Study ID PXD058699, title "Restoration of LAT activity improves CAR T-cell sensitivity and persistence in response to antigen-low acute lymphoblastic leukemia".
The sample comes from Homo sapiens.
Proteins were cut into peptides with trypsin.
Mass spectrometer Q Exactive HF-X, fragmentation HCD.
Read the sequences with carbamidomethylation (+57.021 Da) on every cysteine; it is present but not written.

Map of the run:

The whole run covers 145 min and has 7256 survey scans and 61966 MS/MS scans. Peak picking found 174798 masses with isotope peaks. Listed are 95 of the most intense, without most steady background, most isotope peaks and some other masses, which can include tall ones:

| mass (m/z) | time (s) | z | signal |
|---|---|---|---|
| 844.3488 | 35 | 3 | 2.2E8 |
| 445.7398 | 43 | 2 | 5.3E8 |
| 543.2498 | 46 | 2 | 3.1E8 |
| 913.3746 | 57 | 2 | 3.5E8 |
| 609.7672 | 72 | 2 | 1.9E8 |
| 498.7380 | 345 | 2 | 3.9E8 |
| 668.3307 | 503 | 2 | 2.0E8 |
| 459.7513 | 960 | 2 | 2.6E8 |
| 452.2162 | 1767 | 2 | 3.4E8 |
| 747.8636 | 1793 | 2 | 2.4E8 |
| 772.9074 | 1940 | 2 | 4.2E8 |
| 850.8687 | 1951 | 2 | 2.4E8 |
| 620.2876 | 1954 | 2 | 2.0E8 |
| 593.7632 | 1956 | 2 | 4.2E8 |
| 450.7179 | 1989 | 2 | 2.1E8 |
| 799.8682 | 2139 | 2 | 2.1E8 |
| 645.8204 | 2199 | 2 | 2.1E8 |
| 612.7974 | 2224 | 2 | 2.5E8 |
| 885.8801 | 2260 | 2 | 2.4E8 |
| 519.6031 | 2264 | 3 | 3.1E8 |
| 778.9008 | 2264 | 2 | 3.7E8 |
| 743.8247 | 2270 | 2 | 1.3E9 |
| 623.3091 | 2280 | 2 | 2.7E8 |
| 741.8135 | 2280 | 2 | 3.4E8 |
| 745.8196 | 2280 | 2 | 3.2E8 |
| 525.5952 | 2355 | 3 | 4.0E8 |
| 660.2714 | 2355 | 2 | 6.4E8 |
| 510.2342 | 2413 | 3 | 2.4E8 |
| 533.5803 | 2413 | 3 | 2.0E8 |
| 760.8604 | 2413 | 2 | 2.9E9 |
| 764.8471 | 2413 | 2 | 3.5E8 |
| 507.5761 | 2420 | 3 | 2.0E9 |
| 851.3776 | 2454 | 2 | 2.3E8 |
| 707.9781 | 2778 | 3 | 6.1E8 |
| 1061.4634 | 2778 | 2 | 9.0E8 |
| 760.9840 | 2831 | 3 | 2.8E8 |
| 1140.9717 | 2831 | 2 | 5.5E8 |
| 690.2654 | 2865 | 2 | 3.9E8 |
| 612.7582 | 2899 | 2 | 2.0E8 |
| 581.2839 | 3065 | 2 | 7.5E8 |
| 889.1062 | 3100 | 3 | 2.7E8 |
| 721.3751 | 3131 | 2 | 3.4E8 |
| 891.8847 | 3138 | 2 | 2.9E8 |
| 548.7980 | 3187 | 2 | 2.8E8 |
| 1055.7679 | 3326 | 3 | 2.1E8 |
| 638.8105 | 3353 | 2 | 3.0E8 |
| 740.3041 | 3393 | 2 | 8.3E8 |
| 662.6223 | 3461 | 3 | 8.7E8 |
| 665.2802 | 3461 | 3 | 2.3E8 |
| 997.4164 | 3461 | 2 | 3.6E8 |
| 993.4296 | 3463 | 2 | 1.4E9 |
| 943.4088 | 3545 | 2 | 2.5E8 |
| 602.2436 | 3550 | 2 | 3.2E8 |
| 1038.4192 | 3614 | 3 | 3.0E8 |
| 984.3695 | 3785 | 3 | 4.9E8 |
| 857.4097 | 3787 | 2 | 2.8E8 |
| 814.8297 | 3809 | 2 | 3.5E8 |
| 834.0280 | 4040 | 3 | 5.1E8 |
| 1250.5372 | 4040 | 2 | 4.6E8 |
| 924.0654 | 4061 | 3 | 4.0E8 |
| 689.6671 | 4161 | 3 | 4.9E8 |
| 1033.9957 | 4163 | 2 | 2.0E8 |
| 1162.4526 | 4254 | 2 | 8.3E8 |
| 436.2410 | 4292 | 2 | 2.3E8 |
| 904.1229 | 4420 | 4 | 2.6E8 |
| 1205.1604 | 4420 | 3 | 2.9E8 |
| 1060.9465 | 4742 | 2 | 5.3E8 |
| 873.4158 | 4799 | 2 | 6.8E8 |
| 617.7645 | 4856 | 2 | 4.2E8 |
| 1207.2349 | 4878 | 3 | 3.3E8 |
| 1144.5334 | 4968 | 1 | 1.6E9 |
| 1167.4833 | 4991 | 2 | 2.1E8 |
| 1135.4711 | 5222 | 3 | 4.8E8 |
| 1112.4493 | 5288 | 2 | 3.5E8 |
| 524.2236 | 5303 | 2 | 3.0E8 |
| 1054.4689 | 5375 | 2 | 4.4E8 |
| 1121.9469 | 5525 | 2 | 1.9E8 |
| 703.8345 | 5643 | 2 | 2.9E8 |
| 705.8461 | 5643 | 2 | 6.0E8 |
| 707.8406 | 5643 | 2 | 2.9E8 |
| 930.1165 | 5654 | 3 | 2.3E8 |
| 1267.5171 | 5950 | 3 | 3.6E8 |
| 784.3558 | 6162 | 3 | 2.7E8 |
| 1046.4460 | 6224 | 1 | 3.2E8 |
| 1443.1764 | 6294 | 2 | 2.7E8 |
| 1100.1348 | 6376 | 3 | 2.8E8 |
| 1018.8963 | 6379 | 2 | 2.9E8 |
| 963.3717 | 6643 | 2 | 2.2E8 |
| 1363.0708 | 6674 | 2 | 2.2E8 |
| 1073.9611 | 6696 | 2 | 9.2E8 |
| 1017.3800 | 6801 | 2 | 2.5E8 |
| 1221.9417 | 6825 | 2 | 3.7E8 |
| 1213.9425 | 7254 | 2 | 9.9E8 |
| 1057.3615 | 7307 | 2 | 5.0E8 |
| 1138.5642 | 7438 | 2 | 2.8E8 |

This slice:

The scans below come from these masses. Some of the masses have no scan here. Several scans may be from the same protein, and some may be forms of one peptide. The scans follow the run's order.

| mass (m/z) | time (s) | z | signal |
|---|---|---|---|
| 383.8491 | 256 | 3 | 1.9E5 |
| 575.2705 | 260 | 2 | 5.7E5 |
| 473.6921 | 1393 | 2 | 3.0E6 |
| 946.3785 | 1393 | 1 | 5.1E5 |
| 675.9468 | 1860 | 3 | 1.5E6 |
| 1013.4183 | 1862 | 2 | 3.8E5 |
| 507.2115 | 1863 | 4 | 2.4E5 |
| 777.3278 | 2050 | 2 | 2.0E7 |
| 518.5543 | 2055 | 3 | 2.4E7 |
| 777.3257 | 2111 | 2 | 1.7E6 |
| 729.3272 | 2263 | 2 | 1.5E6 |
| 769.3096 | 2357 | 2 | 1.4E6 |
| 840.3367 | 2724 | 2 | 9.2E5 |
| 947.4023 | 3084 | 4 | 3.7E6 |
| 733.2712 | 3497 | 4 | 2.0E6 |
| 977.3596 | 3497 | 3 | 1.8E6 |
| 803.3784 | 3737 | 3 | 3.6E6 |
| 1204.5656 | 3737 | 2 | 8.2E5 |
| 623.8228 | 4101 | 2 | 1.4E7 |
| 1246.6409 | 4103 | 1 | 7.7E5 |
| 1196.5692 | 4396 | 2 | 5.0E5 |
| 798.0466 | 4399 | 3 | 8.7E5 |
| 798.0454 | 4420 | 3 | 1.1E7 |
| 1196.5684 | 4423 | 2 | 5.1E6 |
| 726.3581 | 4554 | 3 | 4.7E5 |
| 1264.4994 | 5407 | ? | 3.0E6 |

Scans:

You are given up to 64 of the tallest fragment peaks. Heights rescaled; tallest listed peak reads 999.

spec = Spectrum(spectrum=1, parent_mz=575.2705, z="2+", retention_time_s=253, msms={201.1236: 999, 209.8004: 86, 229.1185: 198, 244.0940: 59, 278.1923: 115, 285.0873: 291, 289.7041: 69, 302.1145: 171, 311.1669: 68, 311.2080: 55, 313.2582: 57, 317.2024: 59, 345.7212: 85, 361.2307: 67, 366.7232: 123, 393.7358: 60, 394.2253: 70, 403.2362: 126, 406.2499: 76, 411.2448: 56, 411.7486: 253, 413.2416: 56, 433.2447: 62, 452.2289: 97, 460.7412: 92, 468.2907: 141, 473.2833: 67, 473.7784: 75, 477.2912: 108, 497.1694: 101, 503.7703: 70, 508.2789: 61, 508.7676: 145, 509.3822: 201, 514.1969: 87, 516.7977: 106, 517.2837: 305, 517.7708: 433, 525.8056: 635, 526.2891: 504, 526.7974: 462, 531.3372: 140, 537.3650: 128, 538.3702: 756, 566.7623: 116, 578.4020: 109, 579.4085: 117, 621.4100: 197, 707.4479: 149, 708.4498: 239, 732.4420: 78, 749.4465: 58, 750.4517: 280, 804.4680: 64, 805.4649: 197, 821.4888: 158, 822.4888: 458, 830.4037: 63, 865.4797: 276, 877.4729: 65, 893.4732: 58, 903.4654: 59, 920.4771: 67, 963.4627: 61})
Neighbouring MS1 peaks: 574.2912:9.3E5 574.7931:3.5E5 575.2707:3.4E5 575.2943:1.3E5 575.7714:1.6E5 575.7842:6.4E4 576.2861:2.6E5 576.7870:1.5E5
Best hit: WDET(ph)PGR(+6)AK(+4)
How sure: very high, 99%
Source protein: Splicing factor 3B subunit 1 (SF3B1, O75533)
Ions assigned: 538.3702 = y5+, 963.4627 = y8+, 302.1145 = b2+, 621.4100 = y6-H3PO4+, 311.2080 = y6-H3PO4++, 750.4517 = y7-H3PO4+, 865.4797 = y8-H3PO4+, 433.2447 = y8-H3PO4++, 514.1969 = b4-H3PO4+, 830.4037 = b7-H3PO4+, 526.2891 = precursor-H3PO4++, 566.7623 = precursor-NH3++, 317.2024 = int. PGR(+6)

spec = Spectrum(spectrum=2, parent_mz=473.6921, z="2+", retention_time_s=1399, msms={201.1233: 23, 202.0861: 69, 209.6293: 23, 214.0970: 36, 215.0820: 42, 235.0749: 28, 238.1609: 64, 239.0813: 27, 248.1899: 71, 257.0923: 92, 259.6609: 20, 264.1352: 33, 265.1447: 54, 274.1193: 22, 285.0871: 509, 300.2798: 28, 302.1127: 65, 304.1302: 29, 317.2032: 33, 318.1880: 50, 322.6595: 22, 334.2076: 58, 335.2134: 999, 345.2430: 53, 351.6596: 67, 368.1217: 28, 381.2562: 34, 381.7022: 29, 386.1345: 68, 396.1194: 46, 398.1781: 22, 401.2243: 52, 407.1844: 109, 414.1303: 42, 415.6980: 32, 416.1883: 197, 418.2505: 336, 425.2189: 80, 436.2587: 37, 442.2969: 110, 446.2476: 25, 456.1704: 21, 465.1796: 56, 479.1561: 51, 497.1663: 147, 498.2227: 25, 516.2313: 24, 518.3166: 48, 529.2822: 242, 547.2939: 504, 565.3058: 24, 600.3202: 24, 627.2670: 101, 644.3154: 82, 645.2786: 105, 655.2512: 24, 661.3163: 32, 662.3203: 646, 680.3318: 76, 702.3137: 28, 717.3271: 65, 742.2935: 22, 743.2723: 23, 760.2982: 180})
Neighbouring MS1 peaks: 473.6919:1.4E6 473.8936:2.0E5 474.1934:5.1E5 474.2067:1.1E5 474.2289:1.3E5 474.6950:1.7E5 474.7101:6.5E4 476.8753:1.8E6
Relative to scan 1, the neutral mass is about 203.16 Da lighter. The peaks in common include scan 1's b2+. Shifted by that mass: that scan's y5+ to 335.2134 (y3+ here), y8+ to 760.2982 (y6+ here).
Best hit: WDET(ph)PGR(+6)
How sure: very high, 99%
Source protein: Splicing factor 3B subunit 1 (SF3B1, O75533)
Ions assigned: 238.1609 = y2+, 335.2134 = y3+, 516.2313 = y4+, 645.2786 = y5+, 760.2982 = y6+, 302.1127 = b2+, 317.2032 = y3-H2O+, 318.1880 = y3-NH3+, 418.2505 = y4-H3PO4+, 498.2227 = y4-H2O+, 209.6293 = y4-H3PO4++, 547.2939 = y5-H3PO4+, 627.2670 = y5-H2O+, 662.3203 = y6-H3PO4+, 742.2935 = y6-H2O+, 743.2723 = y6-NH3+, 274.1193 = a2+, 465.1796 = precursor-NH3++

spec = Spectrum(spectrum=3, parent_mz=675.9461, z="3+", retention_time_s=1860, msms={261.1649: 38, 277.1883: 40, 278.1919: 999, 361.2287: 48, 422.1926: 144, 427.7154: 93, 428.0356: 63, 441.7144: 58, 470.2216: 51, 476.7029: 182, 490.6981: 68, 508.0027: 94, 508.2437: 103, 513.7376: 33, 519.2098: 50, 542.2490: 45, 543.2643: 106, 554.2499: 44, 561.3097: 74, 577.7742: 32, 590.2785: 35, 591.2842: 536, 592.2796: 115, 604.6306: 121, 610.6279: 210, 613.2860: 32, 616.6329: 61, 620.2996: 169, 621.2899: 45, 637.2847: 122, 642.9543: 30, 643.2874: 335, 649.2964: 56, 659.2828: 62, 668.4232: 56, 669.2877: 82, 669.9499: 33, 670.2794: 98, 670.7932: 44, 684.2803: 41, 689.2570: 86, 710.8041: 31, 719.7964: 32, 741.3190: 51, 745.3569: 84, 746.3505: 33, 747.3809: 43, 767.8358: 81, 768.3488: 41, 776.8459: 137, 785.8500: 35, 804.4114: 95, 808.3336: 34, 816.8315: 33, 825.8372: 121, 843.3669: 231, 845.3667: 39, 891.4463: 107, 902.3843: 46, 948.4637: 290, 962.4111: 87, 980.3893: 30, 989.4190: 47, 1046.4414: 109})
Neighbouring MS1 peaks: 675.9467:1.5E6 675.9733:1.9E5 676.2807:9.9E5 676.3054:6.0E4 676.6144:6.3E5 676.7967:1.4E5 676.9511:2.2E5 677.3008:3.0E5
Best hit: TER(+6)DT(ph)PGHGSGWAET(ph)PR(+6)
How sure: very high, 99%
Source protein: Splicing factor 3B subunit 1 (SF3B1, O75533)
Ions assigned: 278.1919 = y2+, 659.2828 = y5+, 845.3667 = y6+, 902.3843 = y7+, 989.4190 = y8+, 1046.4414 = y9+, 669.2877 = y12++, 508.2437 = b4+, 689.2570 = b5+, 980.3893 = b8+, 490.6981 = b8++, 519.2098 = b9++, 684.2803 = b12++, 719.7964 = b13++, 261.1649 = y2-NH3+, 361.2287 = y3-H3PO4+, 561.3097 = y5-H3PO4+, 747.3809 = y6-H3PO4+, 804.4114 = y7-H3PO4+, 891.4463 = y8-H3PO4+, 948.4637 = y9-H3PO4+, 543.2643 = y10-H3PO4++, 620.2996 = y12-H3PO4++, 591.2842 = b5-H3PO4+, 745.3569 = b7-H3PO4+, 441.7144 = b8-H3PO4++, 470.2216 = b9-H3PO4++, 513.7376 = b10-H3PO4++, 542.2490 = b11-H3PO4++, 825.8372 = b15-H3PO4++, 643.2874 = precursor-H3PO4+++, 669.9499 = precursor-H2O+++

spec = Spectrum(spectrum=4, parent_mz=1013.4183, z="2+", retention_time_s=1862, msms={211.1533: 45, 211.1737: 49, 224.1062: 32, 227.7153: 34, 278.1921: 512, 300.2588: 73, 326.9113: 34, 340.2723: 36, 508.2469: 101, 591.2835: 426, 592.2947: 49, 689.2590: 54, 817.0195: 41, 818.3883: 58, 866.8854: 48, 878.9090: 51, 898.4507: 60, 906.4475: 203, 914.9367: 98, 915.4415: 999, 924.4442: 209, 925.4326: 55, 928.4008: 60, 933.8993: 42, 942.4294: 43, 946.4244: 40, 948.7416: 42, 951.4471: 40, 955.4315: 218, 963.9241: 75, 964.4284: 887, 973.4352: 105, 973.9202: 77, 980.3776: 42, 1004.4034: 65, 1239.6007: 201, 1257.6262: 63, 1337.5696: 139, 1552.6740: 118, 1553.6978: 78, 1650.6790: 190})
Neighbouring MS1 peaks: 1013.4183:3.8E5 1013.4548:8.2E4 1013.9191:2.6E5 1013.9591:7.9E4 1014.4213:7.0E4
Same neutral mass as scan 3, in a different charge state and at about the same time. Shared peaks include that scan's b4+, b5+ and y2+.
Best hit: TER(+6)DT(ph)PGHGSGWAET(ph)PR(+6)
How sure: moderate, 80%
Source protein: Splicing factor 3B subunit 1 (SF3B1, O75533), if the peptide is right
Ions assigned: 278.1921 = y2+, 1337.5696 = y12+, 508.2469 = b4+, 689.2590 = b5+, 1239.6007 = y12-H3PO4+, 591.2835 = b5-H3PO4+, 1650.6790 = b15-H3PO4+, 964.4284 = precursor-H3PO4++, 1004.4034 = precursor-H2O++

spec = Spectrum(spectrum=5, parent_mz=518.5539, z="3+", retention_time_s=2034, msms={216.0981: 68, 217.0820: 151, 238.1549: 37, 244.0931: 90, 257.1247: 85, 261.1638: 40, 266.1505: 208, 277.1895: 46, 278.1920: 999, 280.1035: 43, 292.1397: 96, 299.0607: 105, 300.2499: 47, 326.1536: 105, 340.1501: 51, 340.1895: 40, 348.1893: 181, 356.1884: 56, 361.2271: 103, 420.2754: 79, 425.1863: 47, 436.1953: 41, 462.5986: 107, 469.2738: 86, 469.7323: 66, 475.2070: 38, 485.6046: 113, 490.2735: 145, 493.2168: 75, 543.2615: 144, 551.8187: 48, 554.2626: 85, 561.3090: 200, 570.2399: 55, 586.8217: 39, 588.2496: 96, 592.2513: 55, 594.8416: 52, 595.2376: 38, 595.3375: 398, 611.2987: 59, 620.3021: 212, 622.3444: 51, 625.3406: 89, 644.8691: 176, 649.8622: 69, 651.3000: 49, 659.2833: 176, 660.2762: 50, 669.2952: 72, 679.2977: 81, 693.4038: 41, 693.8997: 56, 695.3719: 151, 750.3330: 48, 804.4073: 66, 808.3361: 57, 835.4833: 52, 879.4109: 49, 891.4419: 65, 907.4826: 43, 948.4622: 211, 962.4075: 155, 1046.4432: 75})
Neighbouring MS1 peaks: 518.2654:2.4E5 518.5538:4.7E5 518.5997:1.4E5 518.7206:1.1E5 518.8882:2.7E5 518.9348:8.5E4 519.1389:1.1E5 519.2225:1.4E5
Compared with scan 3, the neutral mass is about 472.18 Da lighter. Shared peaks include that scan's y2+, y5+, y9+ and y12++. Moved by the same mass: that scan's b5+ to 217.0820 (b2+ here).
Best hit: DTPGHGSGWAET(ph)PR(+6)
How sure: very high, 99%
Source protein: Splicing factor 3B subunit 1 (SF3B1, O75533)
Ions assigned: 278.1920 = y2+, 588.2496 = y4+, 659.2833 = y5+, 1046.4432 = y9+, 592.2513 = y10++, 669.2952 = y12++, 217.0820 = b2+, 261.1638 = y2-NH3+, 361.2271 = y3-H3PO4+, 490.2735 = y4-H3PO4+, 570.2399 = y4-H2O+, 561.3090 = y5-H3PO4+, 804.4073 = y7-H3PO4+, 891.4419 = y8-H3PO4+, 948.4622 = y9-H3PO4+, 543.2615 = y10-H3PO4++, 620.3021 = y12-H3PO4++, 660.2762 = y12-H2O++, 292.1397 = int. PGH, 436.1953 = int. PGHGS, 493.2168 = int. PGHGSG

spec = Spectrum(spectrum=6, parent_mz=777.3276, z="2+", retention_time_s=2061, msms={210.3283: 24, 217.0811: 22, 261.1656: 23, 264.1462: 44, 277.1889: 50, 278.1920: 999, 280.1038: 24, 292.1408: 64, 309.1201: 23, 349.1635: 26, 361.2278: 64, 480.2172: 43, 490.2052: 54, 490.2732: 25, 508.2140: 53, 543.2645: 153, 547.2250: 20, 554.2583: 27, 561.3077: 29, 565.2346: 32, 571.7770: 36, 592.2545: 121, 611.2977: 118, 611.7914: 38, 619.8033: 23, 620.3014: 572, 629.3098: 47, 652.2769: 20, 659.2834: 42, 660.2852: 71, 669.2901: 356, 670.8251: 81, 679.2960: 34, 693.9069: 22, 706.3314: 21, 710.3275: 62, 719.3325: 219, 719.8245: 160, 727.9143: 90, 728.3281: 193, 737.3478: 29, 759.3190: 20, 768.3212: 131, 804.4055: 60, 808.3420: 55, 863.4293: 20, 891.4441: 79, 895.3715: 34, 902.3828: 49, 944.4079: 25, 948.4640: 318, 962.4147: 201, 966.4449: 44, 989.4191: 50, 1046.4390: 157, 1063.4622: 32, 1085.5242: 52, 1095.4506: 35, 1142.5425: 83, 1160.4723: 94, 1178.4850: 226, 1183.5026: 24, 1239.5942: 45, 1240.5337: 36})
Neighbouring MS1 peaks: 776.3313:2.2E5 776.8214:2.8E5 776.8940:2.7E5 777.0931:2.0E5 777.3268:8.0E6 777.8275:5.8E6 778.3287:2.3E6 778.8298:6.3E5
The same neutral mass as scan 5, at another charge and at about the same time. Recurring here: scan 5's b2+, y2+, y5+, y9+, y10++ and y12++.
Best hit: DTPGHGSGWAET(ph)PR(+6)
How sure: very high, 99%
Source protein: Splicing factor 3B subunit 1 (SF3B1, O75533)
Ions assigned: 278.1920 = y2+, 659.2834 = y5+, 902.3828 = y7+, 989.4191 = y8+, 1046.4390 = y9+, 1183.5026 = y10+, 592.2545 = y10++, 1240.5337 = y11+, 669.2901 = y12++, 719.8245 = y13++, 217.0811 = b2+, 508.2140 = b5+, 565.2346 = b6+, 652.2769 = b7+, 895.3715 = b9+, 1095.4506 = b11+, 261.1656 = y2-NH3+, 361.2278 = y3-H3PO4+, 490.2732 = y4-H3PO4+, 561.3077 = y5-H3PO4+, 804.4055 = y7-H3PO4+, 891.4441 = y8-H3PO4+, 948.4640 = y9-H3PO4+, 1085.5242 = y10-H3PO4+, 543.2645 = y10-H3PO4++, 1142.5425 = y11-H3PO4+, 571.7770 = y11-H3PO4++, 1239.5942 = y12-H3PO4+, 620.3014 = y12-H3PO4++, 660.2852 = y12-H2O++, 670.8251 = y13-H3PO4++, 490.2052 = b5-H2O+, 547.2250 = b6-H2O+, 1178.4850 = b12-H3PO4+, 480.2172 = a5+, 728.3281 = precursor-H3PO4++, 768.3212 = precursor-H2O++, 292.1408 = int. PGH, 349.1635 = int. PGHG

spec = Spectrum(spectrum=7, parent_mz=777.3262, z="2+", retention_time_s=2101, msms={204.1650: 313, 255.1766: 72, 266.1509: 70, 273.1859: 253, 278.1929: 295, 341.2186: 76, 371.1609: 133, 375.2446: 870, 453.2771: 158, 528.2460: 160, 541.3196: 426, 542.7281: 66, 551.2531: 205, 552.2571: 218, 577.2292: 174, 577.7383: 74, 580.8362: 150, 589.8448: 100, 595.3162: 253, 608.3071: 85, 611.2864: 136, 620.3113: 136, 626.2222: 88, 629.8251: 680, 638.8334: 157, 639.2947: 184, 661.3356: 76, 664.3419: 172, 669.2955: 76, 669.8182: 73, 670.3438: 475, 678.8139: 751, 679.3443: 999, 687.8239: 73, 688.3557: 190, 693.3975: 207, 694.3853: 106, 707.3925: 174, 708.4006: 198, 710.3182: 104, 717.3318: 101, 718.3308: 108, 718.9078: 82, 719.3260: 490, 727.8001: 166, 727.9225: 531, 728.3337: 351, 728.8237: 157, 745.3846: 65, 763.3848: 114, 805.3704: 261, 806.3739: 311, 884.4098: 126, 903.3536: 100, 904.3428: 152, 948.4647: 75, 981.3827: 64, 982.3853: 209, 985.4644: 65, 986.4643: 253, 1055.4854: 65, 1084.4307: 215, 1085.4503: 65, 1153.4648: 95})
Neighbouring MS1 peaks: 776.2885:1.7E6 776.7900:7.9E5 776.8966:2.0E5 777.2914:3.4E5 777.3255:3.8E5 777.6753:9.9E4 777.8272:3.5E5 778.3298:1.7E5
Best hit: DTPGHGS(ph)GWAETPR(+6)
How sure: very low, 25%
Alternative assignments: DTPGHGSGWAET(ph)PR(+6) - very low, 10%
Source protein: Splicing factor 3B subunit 1 (SF3B1, O75533), if the peptide is right
Ions assigned (best match): 278.1929 = y2+, 669.2955 = y12++, 371.1609 = b4+, 948.4647 = y9-H3PO4+, 620.3113 = y12-H3PO4++, 728.3337 = precursor-H3PO4++

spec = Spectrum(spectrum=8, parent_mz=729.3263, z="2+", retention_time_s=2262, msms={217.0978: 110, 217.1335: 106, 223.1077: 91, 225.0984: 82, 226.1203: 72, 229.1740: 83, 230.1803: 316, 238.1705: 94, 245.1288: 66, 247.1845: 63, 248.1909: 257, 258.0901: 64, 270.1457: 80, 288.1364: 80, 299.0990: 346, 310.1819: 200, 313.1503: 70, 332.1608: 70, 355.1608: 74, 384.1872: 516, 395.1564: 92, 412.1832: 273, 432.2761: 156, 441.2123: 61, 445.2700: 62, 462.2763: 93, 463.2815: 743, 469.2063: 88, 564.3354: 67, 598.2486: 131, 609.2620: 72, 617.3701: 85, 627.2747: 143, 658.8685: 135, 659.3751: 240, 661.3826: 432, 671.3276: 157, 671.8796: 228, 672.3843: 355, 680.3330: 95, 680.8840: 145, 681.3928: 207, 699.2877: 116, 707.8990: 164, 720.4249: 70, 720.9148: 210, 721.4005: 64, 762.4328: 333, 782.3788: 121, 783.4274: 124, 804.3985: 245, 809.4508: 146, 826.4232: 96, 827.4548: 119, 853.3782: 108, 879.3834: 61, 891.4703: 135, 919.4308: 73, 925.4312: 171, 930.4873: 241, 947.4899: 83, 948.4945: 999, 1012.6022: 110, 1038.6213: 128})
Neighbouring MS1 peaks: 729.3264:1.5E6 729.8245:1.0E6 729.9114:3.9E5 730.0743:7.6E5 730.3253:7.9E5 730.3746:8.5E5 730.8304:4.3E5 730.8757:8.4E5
Best hit: GGDS(ph)IGETPTPGASK(+4)
How sure: very high, 99%
Source protein: Splicing factor 3B subunit 1 (SF3B1, O75533)
Ions assigned: 238.1705 = y2+, 463.2815 = y5+, 564.3354 = y6+, 661.3826 = y7+, 762.4328 = y8+, 891.4703 = y9+, 948.4945 = y10+, 445.2700 = y5-H2O+, 930.4873 = y10-H2O+, 299.0990 = b4-H3PO4+, 412.1832 = b5-H3PO4+, 469.2063 = b6-H3PO4+, 598.2486 = b7-H3PO4+, 680.3330 = precursor-H3PO4++, 226.1203 = int. PGA, 313.1503 = int. PGAS

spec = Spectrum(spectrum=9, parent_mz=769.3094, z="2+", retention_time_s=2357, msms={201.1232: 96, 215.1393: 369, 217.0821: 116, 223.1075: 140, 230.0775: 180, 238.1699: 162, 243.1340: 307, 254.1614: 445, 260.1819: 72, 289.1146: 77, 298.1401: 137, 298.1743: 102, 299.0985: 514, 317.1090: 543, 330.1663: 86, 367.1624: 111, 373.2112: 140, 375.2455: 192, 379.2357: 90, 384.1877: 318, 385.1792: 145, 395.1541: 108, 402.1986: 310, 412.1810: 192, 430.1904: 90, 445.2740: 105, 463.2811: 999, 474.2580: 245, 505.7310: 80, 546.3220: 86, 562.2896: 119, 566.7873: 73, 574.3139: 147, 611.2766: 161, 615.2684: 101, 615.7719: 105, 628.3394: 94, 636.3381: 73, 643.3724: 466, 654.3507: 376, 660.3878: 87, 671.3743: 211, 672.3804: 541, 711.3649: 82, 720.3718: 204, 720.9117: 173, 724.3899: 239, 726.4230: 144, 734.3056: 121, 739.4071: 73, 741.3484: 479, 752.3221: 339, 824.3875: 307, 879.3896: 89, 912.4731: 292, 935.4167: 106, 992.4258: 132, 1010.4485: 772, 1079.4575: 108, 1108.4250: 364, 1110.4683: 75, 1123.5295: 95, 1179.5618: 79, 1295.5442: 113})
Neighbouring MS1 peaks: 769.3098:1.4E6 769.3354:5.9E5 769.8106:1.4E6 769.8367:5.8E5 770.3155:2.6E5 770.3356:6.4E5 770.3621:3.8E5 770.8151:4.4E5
Against scan 8, this peptide measures about 79.97 Da heavier. Recurring here: that scan's y2+ and y5+. Moved by the same mass: scan 8's y7+ to 741.3484.
Best hit: GGDSIGET(ph)PT(ph)PGASK(+4)
How sure: very high, 99%
Source protein: Splicing factor 3B subunit 1 (SF3B1, O75533)
Ions assigned: 238.1699 = y2+, 463.2811 = y5+, 741.3484 = y7+, 1108.4250 = y10+, 230.0775 = b3+, 317.1090 = b4+, 430.1904 = b5+, 445.2740 = y5-H2O+, 546.3220 = y6-H3PO4+, 643.3724 = y7-H3PO4+, 824.3875 = y8-H3PO4+, 1010.4485 = y10-H3PO4+, 505.7310 = y10-H3PO4++, 1123.5295 = y11-H3PO4+, 299.0985 = b4-H2O+, 412.1810 = b5-H2O+, 289.1146 = a4+, 402.1986 = a5+, 201.1232 = int. SI

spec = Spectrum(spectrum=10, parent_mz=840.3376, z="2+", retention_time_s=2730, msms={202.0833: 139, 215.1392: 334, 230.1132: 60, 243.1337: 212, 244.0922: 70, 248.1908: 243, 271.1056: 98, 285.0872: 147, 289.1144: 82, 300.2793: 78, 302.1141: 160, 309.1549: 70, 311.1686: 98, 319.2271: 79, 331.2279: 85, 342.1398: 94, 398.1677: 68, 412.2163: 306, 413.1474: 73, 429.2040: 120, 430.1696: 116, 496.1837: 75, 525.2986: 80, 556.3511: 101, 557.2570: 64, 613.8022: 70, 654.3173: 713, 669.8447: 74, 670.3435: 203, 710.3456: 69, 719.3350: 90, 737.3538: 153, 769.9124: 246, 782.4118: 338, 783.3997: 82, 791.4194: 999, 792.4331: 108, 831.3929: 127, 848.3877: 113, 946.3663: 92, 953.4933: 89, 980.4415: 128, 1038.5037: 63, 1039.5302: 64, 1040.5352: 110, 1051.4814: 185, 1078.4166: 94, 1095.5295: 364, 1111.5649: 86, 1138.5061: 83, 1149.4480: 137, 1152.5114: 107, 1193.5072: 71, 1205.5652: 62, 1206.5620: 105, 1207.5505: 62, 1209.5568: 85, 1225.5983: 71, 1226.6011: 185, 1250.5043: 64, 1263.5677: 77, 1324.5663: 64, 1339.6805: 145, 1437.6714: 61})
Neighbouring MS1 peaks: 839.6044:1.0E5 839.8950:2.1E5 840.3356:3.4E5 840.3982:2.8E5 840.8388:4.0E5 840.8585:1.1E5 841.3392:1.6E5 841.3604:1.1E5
Best hit: WDQTADQT(ph)PGAT(ph)PK(+4)
How sure: very high, 99%
Source protein: Splicing factor 3B subunit 1 (SF3B1, O75533)
Ions assigned: 248.1908 = y2+, 429.2040 = y3+, 557.2570 = y5+, 654.3173 = y6+, 1078.4166 = y9+, 1149.4480 = y10+, 1250.5043 = y11+, 302.1141 = b2+, 430.1696 = b3+, 331.2279 = y3-H3PO4+, 737.3538 = y7-H3PO4+, 946.3663 = y8-NH3+, 980.4415 = y9-H3PO4+, 1051.4814 = y10-H3PO4+, 1152.5114 = y11-H3PO4+, 413.1474 = b3-NH3+

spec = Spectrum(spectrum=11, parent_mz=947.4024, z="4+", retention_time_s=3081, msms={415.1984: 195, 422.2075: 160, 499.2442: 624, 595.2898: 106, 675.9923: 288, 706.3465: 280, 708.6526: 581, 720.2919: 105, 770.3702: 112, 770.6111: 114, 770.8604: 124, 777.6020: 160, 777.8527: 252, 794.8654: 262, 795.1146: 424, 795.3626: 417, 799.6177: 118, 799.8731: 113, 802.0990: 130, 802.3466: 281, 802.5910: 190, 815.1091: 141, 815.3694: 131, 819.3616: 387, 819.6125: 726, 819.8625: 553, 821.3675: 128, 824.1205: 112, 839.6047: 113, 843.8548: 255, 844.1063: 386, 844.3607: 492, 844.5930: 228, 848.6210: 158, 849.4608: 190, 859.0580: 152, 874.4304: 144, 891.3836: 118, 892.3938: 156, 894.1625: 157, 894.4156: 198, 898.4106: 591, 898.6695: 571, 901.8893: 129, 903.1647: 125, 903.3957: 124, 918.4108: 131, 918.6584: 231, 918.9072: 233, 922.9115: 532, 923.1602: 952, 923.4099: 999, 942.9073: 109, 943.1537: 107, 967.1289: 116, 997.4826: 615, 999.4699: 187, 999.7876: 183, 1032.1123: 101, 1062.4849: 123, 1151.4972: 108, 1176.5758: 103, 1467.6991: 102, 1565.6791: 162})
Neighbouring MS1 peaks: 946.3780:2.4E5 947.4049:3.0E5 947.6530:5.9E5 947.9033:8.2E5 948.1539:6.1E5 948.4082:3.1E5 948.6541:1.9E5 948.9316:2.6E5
Best hit: IWDPT(ph)PSHT(ph)PAGAATPGRGDTPGHAT(ph)PGHGGATSSAR
How sure: very low, 10%
Alternative assignments: IWDPTPSHT(ph)PAGAAT(ph)PGRGDTPGHAT(ph)PGHGGATSSAR - very low, 5%; IWDPT(ph)PSHTPAGAAT(ph)PGRGDTPGHAT(ph)PGHGGATSSAR - very low, 5%; IWDPT(ph)PSHT(ph)PAGAATPGRGDT(ph)PGHATPGHGGATSSAR - very low, 5%
Source protein: Splicing factor 3B subunit 1 (SF3B1, O75533), if the peptide is right
Ions assigned (best match): 706.3465 = y8+, 422.2075 = y9++, 997.4826 = y11+, 499.2442 = y11++, 821.3675 = y17++, 1062.4849 = y22++, 708.6526 = y22+++, 1032.1123 = y32+++, 843.8548 = y34++++, 415.1984 = b3+, 595.2898 = b5-H3PO4+, 1565.6791 = b15-H3PO4+, 922.9115 = precursor-H3PO4++++, 942.9073 = precursor-H2O++++, 943.1537 = precursor-NH3++++, 844.1063 = y34++++ M+1, 844.3607 = y34++++ M+2, 923.1602 = precursor-H3PO4++++ M+1, 923.4099 = precursor-H3PO4++++ M+2

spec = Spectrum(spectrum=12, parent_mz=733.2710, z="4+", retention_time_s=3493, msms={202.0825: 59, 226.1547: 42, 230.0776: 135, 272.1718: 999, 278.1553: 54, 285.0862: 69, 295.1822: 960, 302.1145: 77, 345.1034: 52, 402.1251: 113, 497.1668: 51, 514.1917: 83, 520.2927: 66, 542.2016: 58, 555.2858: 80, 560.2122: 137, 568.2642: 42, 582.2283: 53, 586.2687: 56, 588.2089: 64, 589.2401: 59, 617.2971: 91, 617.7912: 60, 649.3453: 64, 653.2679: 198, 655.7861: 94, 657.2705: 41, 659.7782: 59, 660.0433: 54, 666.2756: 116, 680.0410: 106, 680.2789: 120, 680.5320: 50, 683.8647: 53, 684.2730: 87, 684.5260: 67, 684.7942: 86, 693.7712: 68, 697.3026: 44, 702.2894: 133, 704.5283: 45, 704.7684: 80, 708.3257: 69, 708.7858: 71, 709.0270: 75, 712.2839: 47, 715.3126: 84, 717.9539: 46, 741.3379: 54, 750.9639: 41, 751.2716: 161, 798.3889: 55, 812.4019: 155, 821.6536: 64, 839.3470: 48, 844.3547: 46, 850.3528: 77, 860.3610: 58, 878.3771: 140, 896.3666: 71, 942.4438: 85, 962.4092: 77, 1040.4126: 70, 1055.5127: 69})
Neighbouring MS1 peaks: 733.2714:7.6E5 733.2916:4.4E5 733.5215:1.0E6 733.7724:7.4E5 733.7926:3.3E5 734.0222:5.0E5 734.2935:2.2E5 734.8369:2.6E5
Best hit: WDET(ph)PKT(ph)ERDT(ph)PGHGSGWAET(ph)PR
How sure: high, 85%
Source protein: Splicing factor 3B subunit 1 (SF3B1, O75533)
Ions assigned: 272.1718 = y2+, 582.2283 = y4+, 653.2679 = y5+, 839.3470 = y6+, 896.3666 = y7+, 1040.4126 = y9+, 589.2401 = y10++, 666.2756 = y12++, 302.1145 = b2+, 555.2858 = y5-H3PO4+, 798.3889 = y7-H3PO4+, 942.4438 = y9-H3PO4+, 617.2971 = y12-H3PO4++, 657.2705 = y12-H2O++, 514.1917 = b4-H3PO4+, 751.2716 = b11-H3PO4++, 708.7858 = precursor-H3PO4++++, 202.0825 = int. GSG

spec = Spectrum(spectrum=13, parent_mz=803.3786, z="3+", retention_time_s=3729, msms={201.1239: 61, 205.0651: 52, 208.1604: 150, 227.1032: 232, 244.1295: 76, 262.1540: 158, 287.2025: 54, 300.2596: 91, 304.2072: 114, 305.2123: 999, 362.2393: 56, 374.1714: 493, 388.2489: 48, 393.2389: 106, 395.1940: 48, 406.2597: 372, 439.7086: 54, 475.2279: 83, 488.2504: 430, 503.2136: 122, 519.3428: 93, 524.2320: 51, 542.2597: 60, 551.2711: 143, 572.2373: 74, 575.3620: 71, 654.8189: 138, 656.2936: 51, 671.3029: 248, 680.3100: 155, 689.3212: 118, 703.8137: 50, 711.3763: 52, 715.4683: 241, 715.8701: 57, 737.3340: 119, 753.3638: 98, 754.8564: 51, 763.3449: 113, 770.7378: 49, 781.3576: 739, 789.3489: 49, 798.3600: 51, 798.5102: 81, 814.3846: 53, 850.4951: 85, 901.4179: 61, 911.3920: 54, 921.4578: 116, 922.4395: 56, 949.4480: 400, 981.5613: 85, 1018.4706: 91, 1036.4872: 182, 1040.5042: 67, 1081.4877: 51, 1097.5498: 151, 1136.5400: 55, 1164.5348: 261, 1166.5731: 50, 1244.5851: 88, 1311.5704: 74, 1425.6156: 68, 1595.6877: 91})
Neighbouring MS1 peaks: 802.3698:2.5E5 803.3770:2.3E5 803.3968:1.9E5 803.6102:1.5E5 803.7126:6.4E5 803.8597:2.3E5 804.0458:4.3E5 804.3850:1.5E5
Best hit: SR(+6)WDETPASQM(ox)GGST(ph)PVLTPGK(+4)
How sure: moderate, 75%
Alternative assignments: SR(+6)WDETPASQM(ox)GGS(ph)TPVLTPGK(+4) - very low, 25%
Source protein: Splicing factor 3B subunit 1 (SF3B1, O75533)
Ions assigned (best match): 208.1604 = y2+, 305.2123 = y3+, 406.2597 = y4+, 519.3428 = y5+, 715.4683 = y7+, 1097.5498 = y11+, 1244.5851 = y12+, 814.3846 = y16++, 551.2711 = b4+, 680.3100 = b5+, 781.3576 = b6+, 439.7086 = b7++, 949.4480 = b8+, 475.2279 = b8++, 1036.4872 = b9+, 1164.5348 = b10+, 1311.5704 = b11+, 656.2936 = b11++, 1425.6156 = b13+, 287.2025 = y3-H2O+, 388.2489 = y4-H2O+, 798.5102 = y8-H3PO4+, 763.3449 = b6-H2O+, 1018.4706 = b9-H2O+, 1595.6877 = b15-H3PO4+, 798.3600 = b15-H3PO4++, 753.3638 = a6+, 921.4578 = a8+, 1136.5400 = a10+, 205.0651 = int. M(ox)G

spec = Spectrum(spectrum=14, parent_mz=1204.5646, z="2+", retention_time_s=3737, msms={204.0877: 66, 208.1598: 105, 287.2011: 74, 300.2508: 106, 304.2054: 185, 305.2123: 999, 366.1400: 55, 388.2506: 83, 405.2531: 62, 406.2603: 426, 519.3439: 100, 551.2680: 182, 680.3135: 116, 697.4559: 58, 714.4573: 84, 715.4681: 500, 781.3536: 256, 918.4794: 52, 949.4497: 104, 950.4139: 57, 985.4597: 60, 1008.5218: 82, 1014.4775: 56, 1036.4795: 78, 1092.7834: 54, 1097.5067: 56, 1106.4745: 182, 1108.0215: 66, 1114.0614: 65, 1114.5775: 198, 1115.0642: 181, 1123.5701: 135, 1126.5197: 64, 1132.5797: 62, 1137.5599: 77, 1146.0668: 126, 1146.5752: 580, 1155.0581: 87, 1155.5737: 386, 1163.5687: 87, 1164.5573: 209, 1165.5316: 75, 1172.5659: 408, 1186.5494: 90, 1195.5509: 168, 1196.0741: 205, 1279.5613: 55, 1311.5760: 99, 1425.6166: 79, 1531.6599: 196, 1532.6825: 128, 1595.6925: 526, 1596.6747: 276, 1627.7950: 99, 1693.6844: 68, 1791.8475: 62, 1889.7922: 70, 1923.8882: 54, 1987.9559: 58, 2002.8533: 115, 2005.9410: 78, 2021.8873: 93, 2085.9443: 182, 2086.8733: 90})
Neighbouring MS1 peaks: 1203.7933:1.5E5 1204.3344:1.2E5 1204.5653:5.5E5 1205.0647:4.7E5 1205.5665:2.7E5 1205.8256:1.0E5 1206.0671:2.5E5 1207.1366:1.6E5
Best hit: SR(+6)WDETPASQM(ox)GGST(ph)PVLTPGK(+4)
How sure: high, 85%
Alternative assignments: SR(+6)WDETPASQM(ox)GGS(ph)TPVLTPGK(+4) - very low, 10%
Source protein: Splicing factor 3B subunit 1 (SF3B1, O75533)
Ions assigned (best match): 208.1598 = y2+, 305.2123 = y3+, 406.2603 = y4+, 519.3439 = y5+, 715.4681 = y7+, 1627.7950 = y16+, 551.2680 = b4+, 680.3135 = b5+, 781.3536 = b6+, 949.4497 = b8+, 1036.4795 = b9+, 1311.5760 = b11+, 1425.6166 = b13+, 1693.6844 = b15+, 1889.7922 = b17+, 2002.8533 = b18+, 287.2011 = y3-H2O+, 388.2506 = y4-H2O+, 697.4559 = y7-H2O+, 1595.6925 = b15-H3PO4+, 2005.9410 = b19-H3PO4+, 2086.8733 = b19-NH3+, 1155.5737 = precursor-H3PO4++, 1172.5659 = precursor-CH4SO++, 1195.5509 = precursor-H2O++

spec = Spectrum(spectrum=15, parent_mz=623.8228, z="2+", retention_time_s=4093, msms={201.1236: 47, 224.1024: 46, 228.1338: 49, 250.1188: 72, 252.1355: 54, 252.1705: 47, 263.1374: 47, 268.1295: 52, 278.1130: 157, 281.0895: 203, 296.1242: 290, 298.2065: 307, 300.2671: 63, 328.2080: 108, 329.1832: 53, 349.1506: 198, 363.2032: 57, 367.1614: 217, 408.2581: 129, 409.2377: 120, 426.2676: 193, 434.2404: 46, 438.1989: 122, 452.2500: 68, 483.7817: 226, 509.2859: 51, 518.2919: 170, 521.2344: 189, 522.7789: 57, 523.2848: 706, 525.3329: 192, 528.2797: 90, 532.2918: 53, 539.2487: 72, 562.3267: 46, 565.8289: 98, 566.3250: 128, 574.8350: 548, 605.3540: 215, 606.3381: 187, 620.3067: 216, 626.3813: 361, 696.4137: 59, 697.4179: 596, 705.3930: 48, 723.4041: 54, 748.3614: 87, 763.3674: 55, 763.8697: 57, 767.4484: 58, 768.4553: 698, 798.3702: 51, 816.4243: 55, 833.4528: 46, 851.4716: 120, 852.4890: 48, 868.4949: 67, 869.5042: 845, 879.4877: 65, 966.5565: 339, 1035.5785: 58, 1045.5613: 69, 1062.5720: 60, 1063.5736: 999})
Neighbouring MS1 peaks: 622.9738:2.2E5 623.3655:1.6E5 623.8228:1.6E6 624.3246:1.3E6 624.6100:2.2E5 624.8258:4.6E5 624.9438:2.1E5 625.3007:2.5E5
Best hit: LS(ph)PTAATVQFK(+4)
How sure: very high, 99%
Source protein: B-cell CLL/lymphoma 6 member B protein (BCL6B, Q8N143)
Ions assigned: 298.2065 = y2+, 426.2676 = y3+, 525.3329 = y4+, 626.3813 = y5+, 697.4179 = y6+, 768.4553 = y7+, 869.5042 = y8+, 966.5565 = y9+, 483.7817 = y9++, 281.0895 = b2+, 409.2377 = y3-NH3+, 1035.5785 = y10-H3PO4+, 518.2919 = y10-H3PO4++, 452.2500 = b5-H3PO4+, 523.2848 = b6-H3PO4+, 723.4041 = b8-H3PO4+, 574.8350 = precursor-H3PO4++, 201.1236 = int. TV, 228.1338 = int. VQ, 329.1832 = int. TVQ

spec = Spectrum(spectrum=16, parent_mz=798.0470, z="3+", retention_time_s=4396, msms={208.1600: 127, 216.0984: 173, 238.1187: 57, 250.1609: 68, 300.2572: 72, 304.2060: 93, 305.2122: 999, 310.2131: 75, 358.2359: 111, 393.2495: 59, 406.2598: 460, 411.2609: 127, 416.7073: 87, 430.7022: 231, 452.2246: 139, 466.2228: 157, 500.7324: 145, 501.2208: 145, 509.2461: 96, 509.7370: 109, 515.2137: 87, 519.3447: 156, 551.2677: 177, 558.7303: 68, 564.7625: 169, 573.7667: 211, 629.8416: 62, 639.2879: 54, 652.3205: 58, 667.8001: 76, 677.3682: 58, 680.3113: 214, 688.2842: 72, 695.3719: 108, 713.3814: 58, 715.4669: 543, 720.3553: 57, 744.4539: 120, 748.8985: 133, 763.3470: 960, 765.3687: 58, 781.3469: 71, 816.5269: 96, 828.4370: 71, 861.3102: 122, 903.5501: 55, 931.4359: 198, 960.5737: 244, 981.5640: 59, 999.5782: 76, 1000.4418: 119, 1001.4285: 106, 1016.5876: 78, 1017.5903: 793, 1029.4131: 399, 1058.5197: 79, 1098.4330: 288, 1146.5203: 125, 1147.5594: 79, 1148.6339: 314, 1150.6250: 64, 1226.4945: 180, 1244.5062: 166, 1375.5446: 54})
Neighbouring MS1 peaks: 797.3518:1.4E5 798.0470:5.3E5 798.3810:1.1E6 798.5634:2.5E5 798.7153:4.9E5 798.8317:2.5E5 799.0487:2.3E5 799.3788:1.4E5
Compared with scan 14, this peptide measures about 16.00 Da lighter. Recurring here: scan 14's b4+, b5+, y2+, y3+, y4+, y5+ and y7+.
Best hit: SR(+6)WDET(ph)PASQMGGSTPVLTPGK(+4)
How sure: very high, 99%
Source protein: Splicing factor 3B subunit 1 (SF3B1, O75533)
Ions assigned: 208.1600 = y2+, 305.2122 = y3+, 406.2598 = y4+, 519.3447 = y5+, 715.4669 = y7+, 358.2359 = y7++, 816.5269 = y8+, 903.5501 = y9+, 960.5737 = y10+, 1017.5903 = y11+, 1148.6339 = y12+, 250.1609 = b2+, 551.2677 = b4+, 680.3113 = b5+, 1029.4131 = b8+, 515.2137 = b8++, 558.7303 = b9++, 1244.5062 = b10+, 1375.5446 = b11+, 688.2842 = b11++, 999.5782 = y11-H2O+, 629.8416 = y13-H2O++, 763.3470 = b6-H3PO4+, 430.7022 = b7-H3PO4++, 931.4359 = b8-H3PO4+, 466.2228 = b8-H3PO4++, 1098.4330 = b9-H2O+, 509.7370 = b9-H3PO4++, 1146.5203 = b10-H3PO4+, 1226.4945 = b10-H2O+, 573.7667 = b10-H3PO4++, 639.2879 = b11-H3PO4++, 667.8001 = b12-H3PO4++, 652.3205 = a5+, 216.0984 = int. SQ, 310.2131 = int. PVL, 411.2609 = int. TPVL

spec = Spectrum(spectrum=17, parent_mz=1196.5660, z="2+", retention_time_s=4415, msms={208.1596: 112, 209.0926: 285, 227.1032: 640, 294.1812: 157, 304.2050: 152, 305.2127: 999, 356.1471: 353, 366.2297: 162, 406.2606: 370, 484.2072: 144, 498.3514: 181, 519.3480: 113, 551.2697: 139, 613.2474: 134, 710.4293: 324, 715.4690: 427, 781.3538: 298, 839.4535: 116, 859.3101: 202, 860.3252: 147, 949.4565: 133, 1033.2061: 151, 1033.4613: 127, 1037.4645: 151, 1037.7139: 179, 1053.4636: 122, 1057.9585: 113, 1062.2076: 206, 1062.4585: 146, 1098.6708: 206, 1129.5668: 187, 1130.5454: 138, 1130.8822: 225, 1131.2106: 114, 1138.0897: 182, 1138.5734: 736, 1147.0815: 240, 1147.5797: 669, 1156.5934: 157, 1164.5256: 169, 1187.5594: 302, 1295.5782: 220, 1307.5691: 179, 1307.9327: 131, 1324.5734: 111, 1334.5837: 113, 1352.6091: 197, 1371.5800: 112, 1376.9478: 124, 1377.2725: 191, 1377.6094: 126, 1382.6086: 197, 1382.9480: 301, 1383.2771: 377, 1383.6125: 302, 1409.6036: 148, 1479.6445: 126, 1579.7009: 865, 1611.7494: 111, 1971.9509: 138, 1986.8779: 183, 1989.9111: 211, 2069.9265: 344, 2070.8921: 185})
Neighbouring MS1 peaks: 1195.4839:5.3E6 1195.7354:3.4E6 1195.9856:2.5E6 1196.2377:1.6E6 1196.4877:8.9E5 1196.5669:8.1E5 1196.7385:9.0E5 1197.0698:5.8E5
Same neutral mass as scan 16, at another charge and at about the same time. A modification may sit on another residue here, which would move the fragments between the two sites. Shared peaks include that scan's b4+, y2+, y3+, y4+, y5+ and y7+.
Best hit: SR(+6)WDETPASQMGGST(ph)PVLTPGK(+4)
How sure: moderate, 80%
Alternative assignments: SR(+6)WDETPASQMGGS(ph)TPVLTPGK(+4) - very low, 20%
Source protein: Splicing factor 3B subunit 1 (SF3B1, O75533)
Ions assigned (best match): 208.1596 = y2+, 305.2127 = y3+, 406.2606 = y4+, 519.3480 = y5+, 715.4690 = y7+, 1611.7494 = y16+, 551.2697 = b4+, 781.3538 = b6+, 949.4565 = b8+, 1164.5256 = b10+, 1295.5782 = b11+, 1352.6091 = b12+, 1409.6036 = b13+, 1986.8779 = b18+, 1334.5837 = b12-H2O+, 1479.6445 = b14-NH3+, 1579.7009 = b15-H3PO4+, 1989.9111 = b19-H3PO4+, 2069.9265 = b19-H2O+, 2070.8921 = b19-NH3+, 1147.5797 = precursor-H3PO4++, 1187.5594 = precursor-H2O++

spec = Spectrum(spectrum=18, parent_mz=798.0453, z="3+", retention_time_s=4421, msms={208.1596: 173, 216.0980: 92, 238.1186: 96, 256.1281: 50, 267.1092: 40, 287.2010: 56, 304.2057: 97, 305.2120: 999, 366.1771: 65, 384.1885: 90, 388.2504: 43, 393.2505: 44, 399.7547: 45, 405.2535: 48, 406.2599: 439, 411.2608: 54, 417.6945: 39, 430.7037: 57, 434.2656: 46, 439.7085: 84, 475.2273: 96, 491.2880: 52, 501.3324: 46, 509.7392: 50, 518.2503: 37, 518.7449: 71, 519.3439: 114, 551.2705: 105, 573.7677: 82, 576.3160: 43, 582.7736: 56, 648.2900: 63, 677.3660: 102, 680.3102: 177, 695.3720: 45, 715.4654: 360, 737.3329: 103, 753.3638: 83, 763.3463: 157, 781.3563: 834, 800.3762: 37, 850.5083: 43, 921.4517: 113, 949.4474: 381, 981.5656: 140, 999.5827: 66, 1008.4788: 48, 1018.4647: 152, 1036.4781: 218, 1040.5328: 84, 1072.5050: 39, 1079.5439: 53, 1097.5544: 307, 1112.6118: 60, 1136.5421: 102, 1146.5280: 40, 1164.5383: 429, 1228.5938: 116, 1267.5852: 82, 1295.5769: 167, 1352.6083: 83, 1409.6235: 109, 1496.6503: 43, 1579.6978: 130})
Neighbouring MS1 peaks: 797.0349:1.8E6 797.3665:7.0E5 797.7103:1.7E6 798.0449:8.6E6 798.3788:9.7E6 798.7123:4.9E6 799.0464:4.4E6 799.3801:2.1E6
Same precursor as scan 16 and at about the same time. A modification may sit on another residue here, which would move the fragments between the two sites. Shared peaks include that scan's b4+, b5+, y2+, y3+, y4+, y5+ and y7+.
Best hit: SR(+6)WDETPASQMGGST(ph)PVLTPGK(+4)
How sure: high, 95%
Source protein: Splicing factor 3B subunit 1 (SF3B1, O75533)
Ions assigned: 208.1596 = y2+, 305.2120 = y3+, 406.2599 = y4+, 519.3439 = y5+, 715.4654 = y7+, 1040.5328 = y10+, 1097.5544 = y11+, 1228.5938 = y12+, 551.2705 = b4+, 680.3102 = b5+, 781.3563 = b6+, 439.7085 = b7++, 949.4474 = b8+, 475.2273 = b8++, 1036.4781 = b9+, 518.7449 = b9++, 1164.5383 = b10+, 582.7736 = b10++, 1295.5769 = b11+, 648.2900 = b11++, 1352.6083 = b12+, 1409.6235 = b13+, 1496.6503 = b14+, 287.2010 = y3-H2O+, 388.2504 = y4-H2O+, 501.3324 = y5-H2O+, 399.7547 = y8-H3PO4++, 999.5827 = y11-H3PO4+, 1079.5439 = y11-H2O+, 763.3463 = b6-H2O+, 430.7037 = b7-H2O++, 1018.4647 = b9-H2O+, 509.7392 = b9-H2O++, 1146.5280 = b10-H2O+, 573.7677 = b10-H2O++, 1579.6978 = b15-H3PO4+, 1072.5050 = b21-H3PO4++, 753.3638 = a6+, 921.4517 = a8+, 1008.4788 = a9+, 1136.5421 = a10+, 1267.5852 = a11+, 216.0980 = int. SQ, 238.1186 = int. PAS-H2O, 256.1281 = int. PAS, 384.1885 = int. PASQ, 411.2608 = int. PVLT

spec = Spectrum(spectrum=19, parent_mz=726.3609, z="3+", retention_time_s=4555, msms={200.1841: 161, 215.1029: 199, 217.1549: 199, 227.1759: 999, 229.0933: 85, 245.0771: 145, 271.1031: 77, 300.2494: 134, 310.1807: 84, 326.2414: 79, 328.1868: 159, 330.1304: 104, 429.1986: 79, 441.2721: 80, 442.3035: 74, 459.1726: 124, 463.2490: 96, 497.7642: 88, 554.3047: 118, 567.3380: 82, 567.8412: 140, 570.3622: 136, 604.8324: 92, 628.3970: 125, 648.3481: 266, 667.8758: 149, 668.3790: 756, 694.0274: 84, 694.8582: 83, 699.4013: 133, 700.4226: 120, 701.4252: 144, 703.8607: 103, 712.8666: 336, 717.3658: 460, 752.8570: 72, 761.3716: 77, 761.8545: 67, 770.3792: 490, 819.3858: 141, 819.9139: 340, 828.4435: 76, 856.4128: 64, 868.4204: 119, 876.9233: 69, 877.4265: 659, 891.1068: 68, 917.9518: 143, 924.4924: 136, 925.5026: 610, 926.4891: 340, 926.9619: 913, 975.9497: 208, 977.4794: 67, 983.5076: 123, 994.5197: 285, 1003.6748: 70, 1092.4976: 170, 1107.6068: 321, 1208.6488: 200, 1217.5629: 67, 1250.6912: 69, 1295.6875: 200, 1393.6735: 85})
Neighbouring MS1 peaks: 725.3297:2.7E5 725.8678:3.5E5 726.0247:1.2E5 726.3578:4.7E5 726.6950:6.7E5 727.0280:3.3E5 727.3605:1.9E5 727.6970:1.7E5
Best hit: LLVDVDESTLS(ph)PEEQK(+4)ER(+6)
How sure: very high, 99%
Source protein: Splicing factor 3B subunit 1 (SF3B1, O75533)
Ions assigned: 310.1807 = y2+, 442.3035 = y3+, 570.3622 = y4+, 699.4013 = y5+, 828.4435 = y6+, 925.5026 = y7+, 463.2490 = y7++, 1092.4976 = y8+, 1393.6735 = y11+, 761.8545 = y12++, 975.9497 = y16++, 227.1759 = b2+, 326.2414 = b3+, 441.2721 = b4+, 994.5197 = y8-H3PO4+, 497.7642 = y8-H3PO4++, 1107.6068 = y9-H3PO4+, 554.3047 = y9-H3PO4++, 1208.6488 = y10-H3PO4+, 604.8324 = y10-H3PO4++, 1295.6875 = y11-H3PO4+, 648.3481 = y11-H3PO4++, 712.8666 = y12-H3PO4++, 752.8570 = y12-H2O++, 770.3792 = y13-H3PO4++, 819.9139 = y14-H3PO4++, 877.4265 = y15-H3PO4++, 926.9619 = y16-H3PO4++, 983.5076 = y17-H3PO4++, 215.1029 = int. VD, 245.0771 = int. DE, 328.1868 = int. LVD, 330.1304 = int. DVD, 429.1986 = int. VDVD, 459.1726 = int. DVDE

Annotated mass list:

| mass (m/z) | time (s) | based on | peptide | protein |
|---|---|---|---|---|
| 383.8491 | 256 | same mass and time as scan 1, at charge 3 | WDET(ph)PGR(+6)AK(+4) | SF3B1 |
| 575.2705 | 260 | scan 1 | WDET(ph)PGR(+6)AK(+4) | SF3B1 |
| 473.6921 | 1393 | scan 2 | WDET(ph)PGR(+6) | SF3B1 |
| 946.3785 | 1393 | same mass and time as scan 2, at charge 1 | WDET(ph)PGR(+6) | SF3B1 |
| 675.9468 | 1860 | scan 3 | TER(+6)DT(ph)PGHGSGWAET(ph)PR(+6) | SF3B1 |
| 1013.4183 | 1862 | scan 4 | TER(+6)DT(ph)PGHGSGWAET(ph)PR(+6) (uncertain) | SF3B1, if the peptide is right |
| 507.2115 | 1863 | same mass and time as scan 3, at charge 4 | TER(+6)DT(ph)PGHGSGWAET(ph)PR(+6) | SF3B1 |
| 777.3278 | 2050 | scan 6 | DTPGHGSGWAET(ph)PR(+6) | SF3B1 |
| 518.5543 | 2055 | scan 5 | DTPGHGSGWAET(ph)PR(+6) | SF3B1 |
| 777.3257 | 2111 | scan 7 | DTPGHGS(ph)GWAETPR(+6) (only a guess) | SF3B1, if the peptide is right |
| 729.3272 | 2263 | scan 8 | GGDS(ph)IGETPTPGASK(+4) | SF3B1 |
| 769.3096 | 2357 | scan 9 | GGDSIGET(ph)PT(ph)PGASK(+4) | SF3B1 |
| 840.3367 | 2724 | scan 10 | WDQTADQT(ph)PGAT(ph)PK(+4) | SF3B1 |
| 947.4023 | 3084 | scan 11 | IWDPT(ph)PSHT(ph)PAGAATPGRGDTPGHAT(ph)PGHGGATSSAR (only a guess) | SF3B1, if the peptide is right |
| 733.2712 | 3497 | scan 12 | WDET(ph)PKT(ph)ERDT(ph)PGHGSGWAET(ph)PR | SF3B1 |
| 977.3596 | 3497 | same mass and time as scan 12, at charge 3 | WDET(ph)PKT(ph)ERDT(ph)PGHGSGWAET(ph)PR | SF3B1 |
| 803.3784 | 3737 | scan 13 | SR(+6)WDETPASQM(ox)GGST(ph)PVLTPGK(+4) (site uncertain) | SF3B1 |
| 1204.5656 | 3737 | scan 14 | SR(+6)WDETPASQM(ox)GGST(ph)PVLTPGK(+4) (site uncertain) | SF3B1 |
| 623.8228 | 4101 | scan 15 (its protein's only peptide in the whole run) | LS(ph)PTAATVQFK(+4) | BCL6B (rests on one peptide) |
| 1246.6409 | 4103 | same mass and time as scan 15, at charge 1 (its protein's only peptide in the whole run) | LS(ph)PTAATVQFK(+4) | BCL6B (rests on one peptide) |
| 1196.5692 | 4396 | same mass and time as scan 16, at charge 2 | SR(+6)WDET(ph)PASQMGGSTPVLTPGK(+4) | SF3B1 |
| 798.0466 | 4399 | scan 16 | SR(+6)WDET(ph)PASQMGGSTPVLTPGK(+4) | SF3B1 |
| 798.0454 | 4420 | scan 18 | SR(+6)WDETPASQMGGST(ph)PVLTPGK(+4) | SF3B1 |
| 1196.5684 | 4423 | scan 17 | SR(+6)WDETPASQMGGST(ph)PVLTPGK(+4) (site uncertain) | SF3B1 |
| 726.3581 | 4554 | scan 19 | LLVDVDESTLS(ph)PEEQK(+4)ER(+6) | SF3B1 |
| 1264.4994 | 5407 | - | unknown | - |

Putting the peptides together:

- Scans 1, 2, 3, 5, 6, 8, 9, 10, 12, 13, 14, 16, 17, 18 and 19: 9 peptides of Splicing factor 3B subunit 1 (SF3B1, O75533). These scans cover residues 200-213, 232-240, 293-315, 319-333, 336-357 and 478-495 of its 1304 residues. Scans 4, 7 and 11 may belong here too.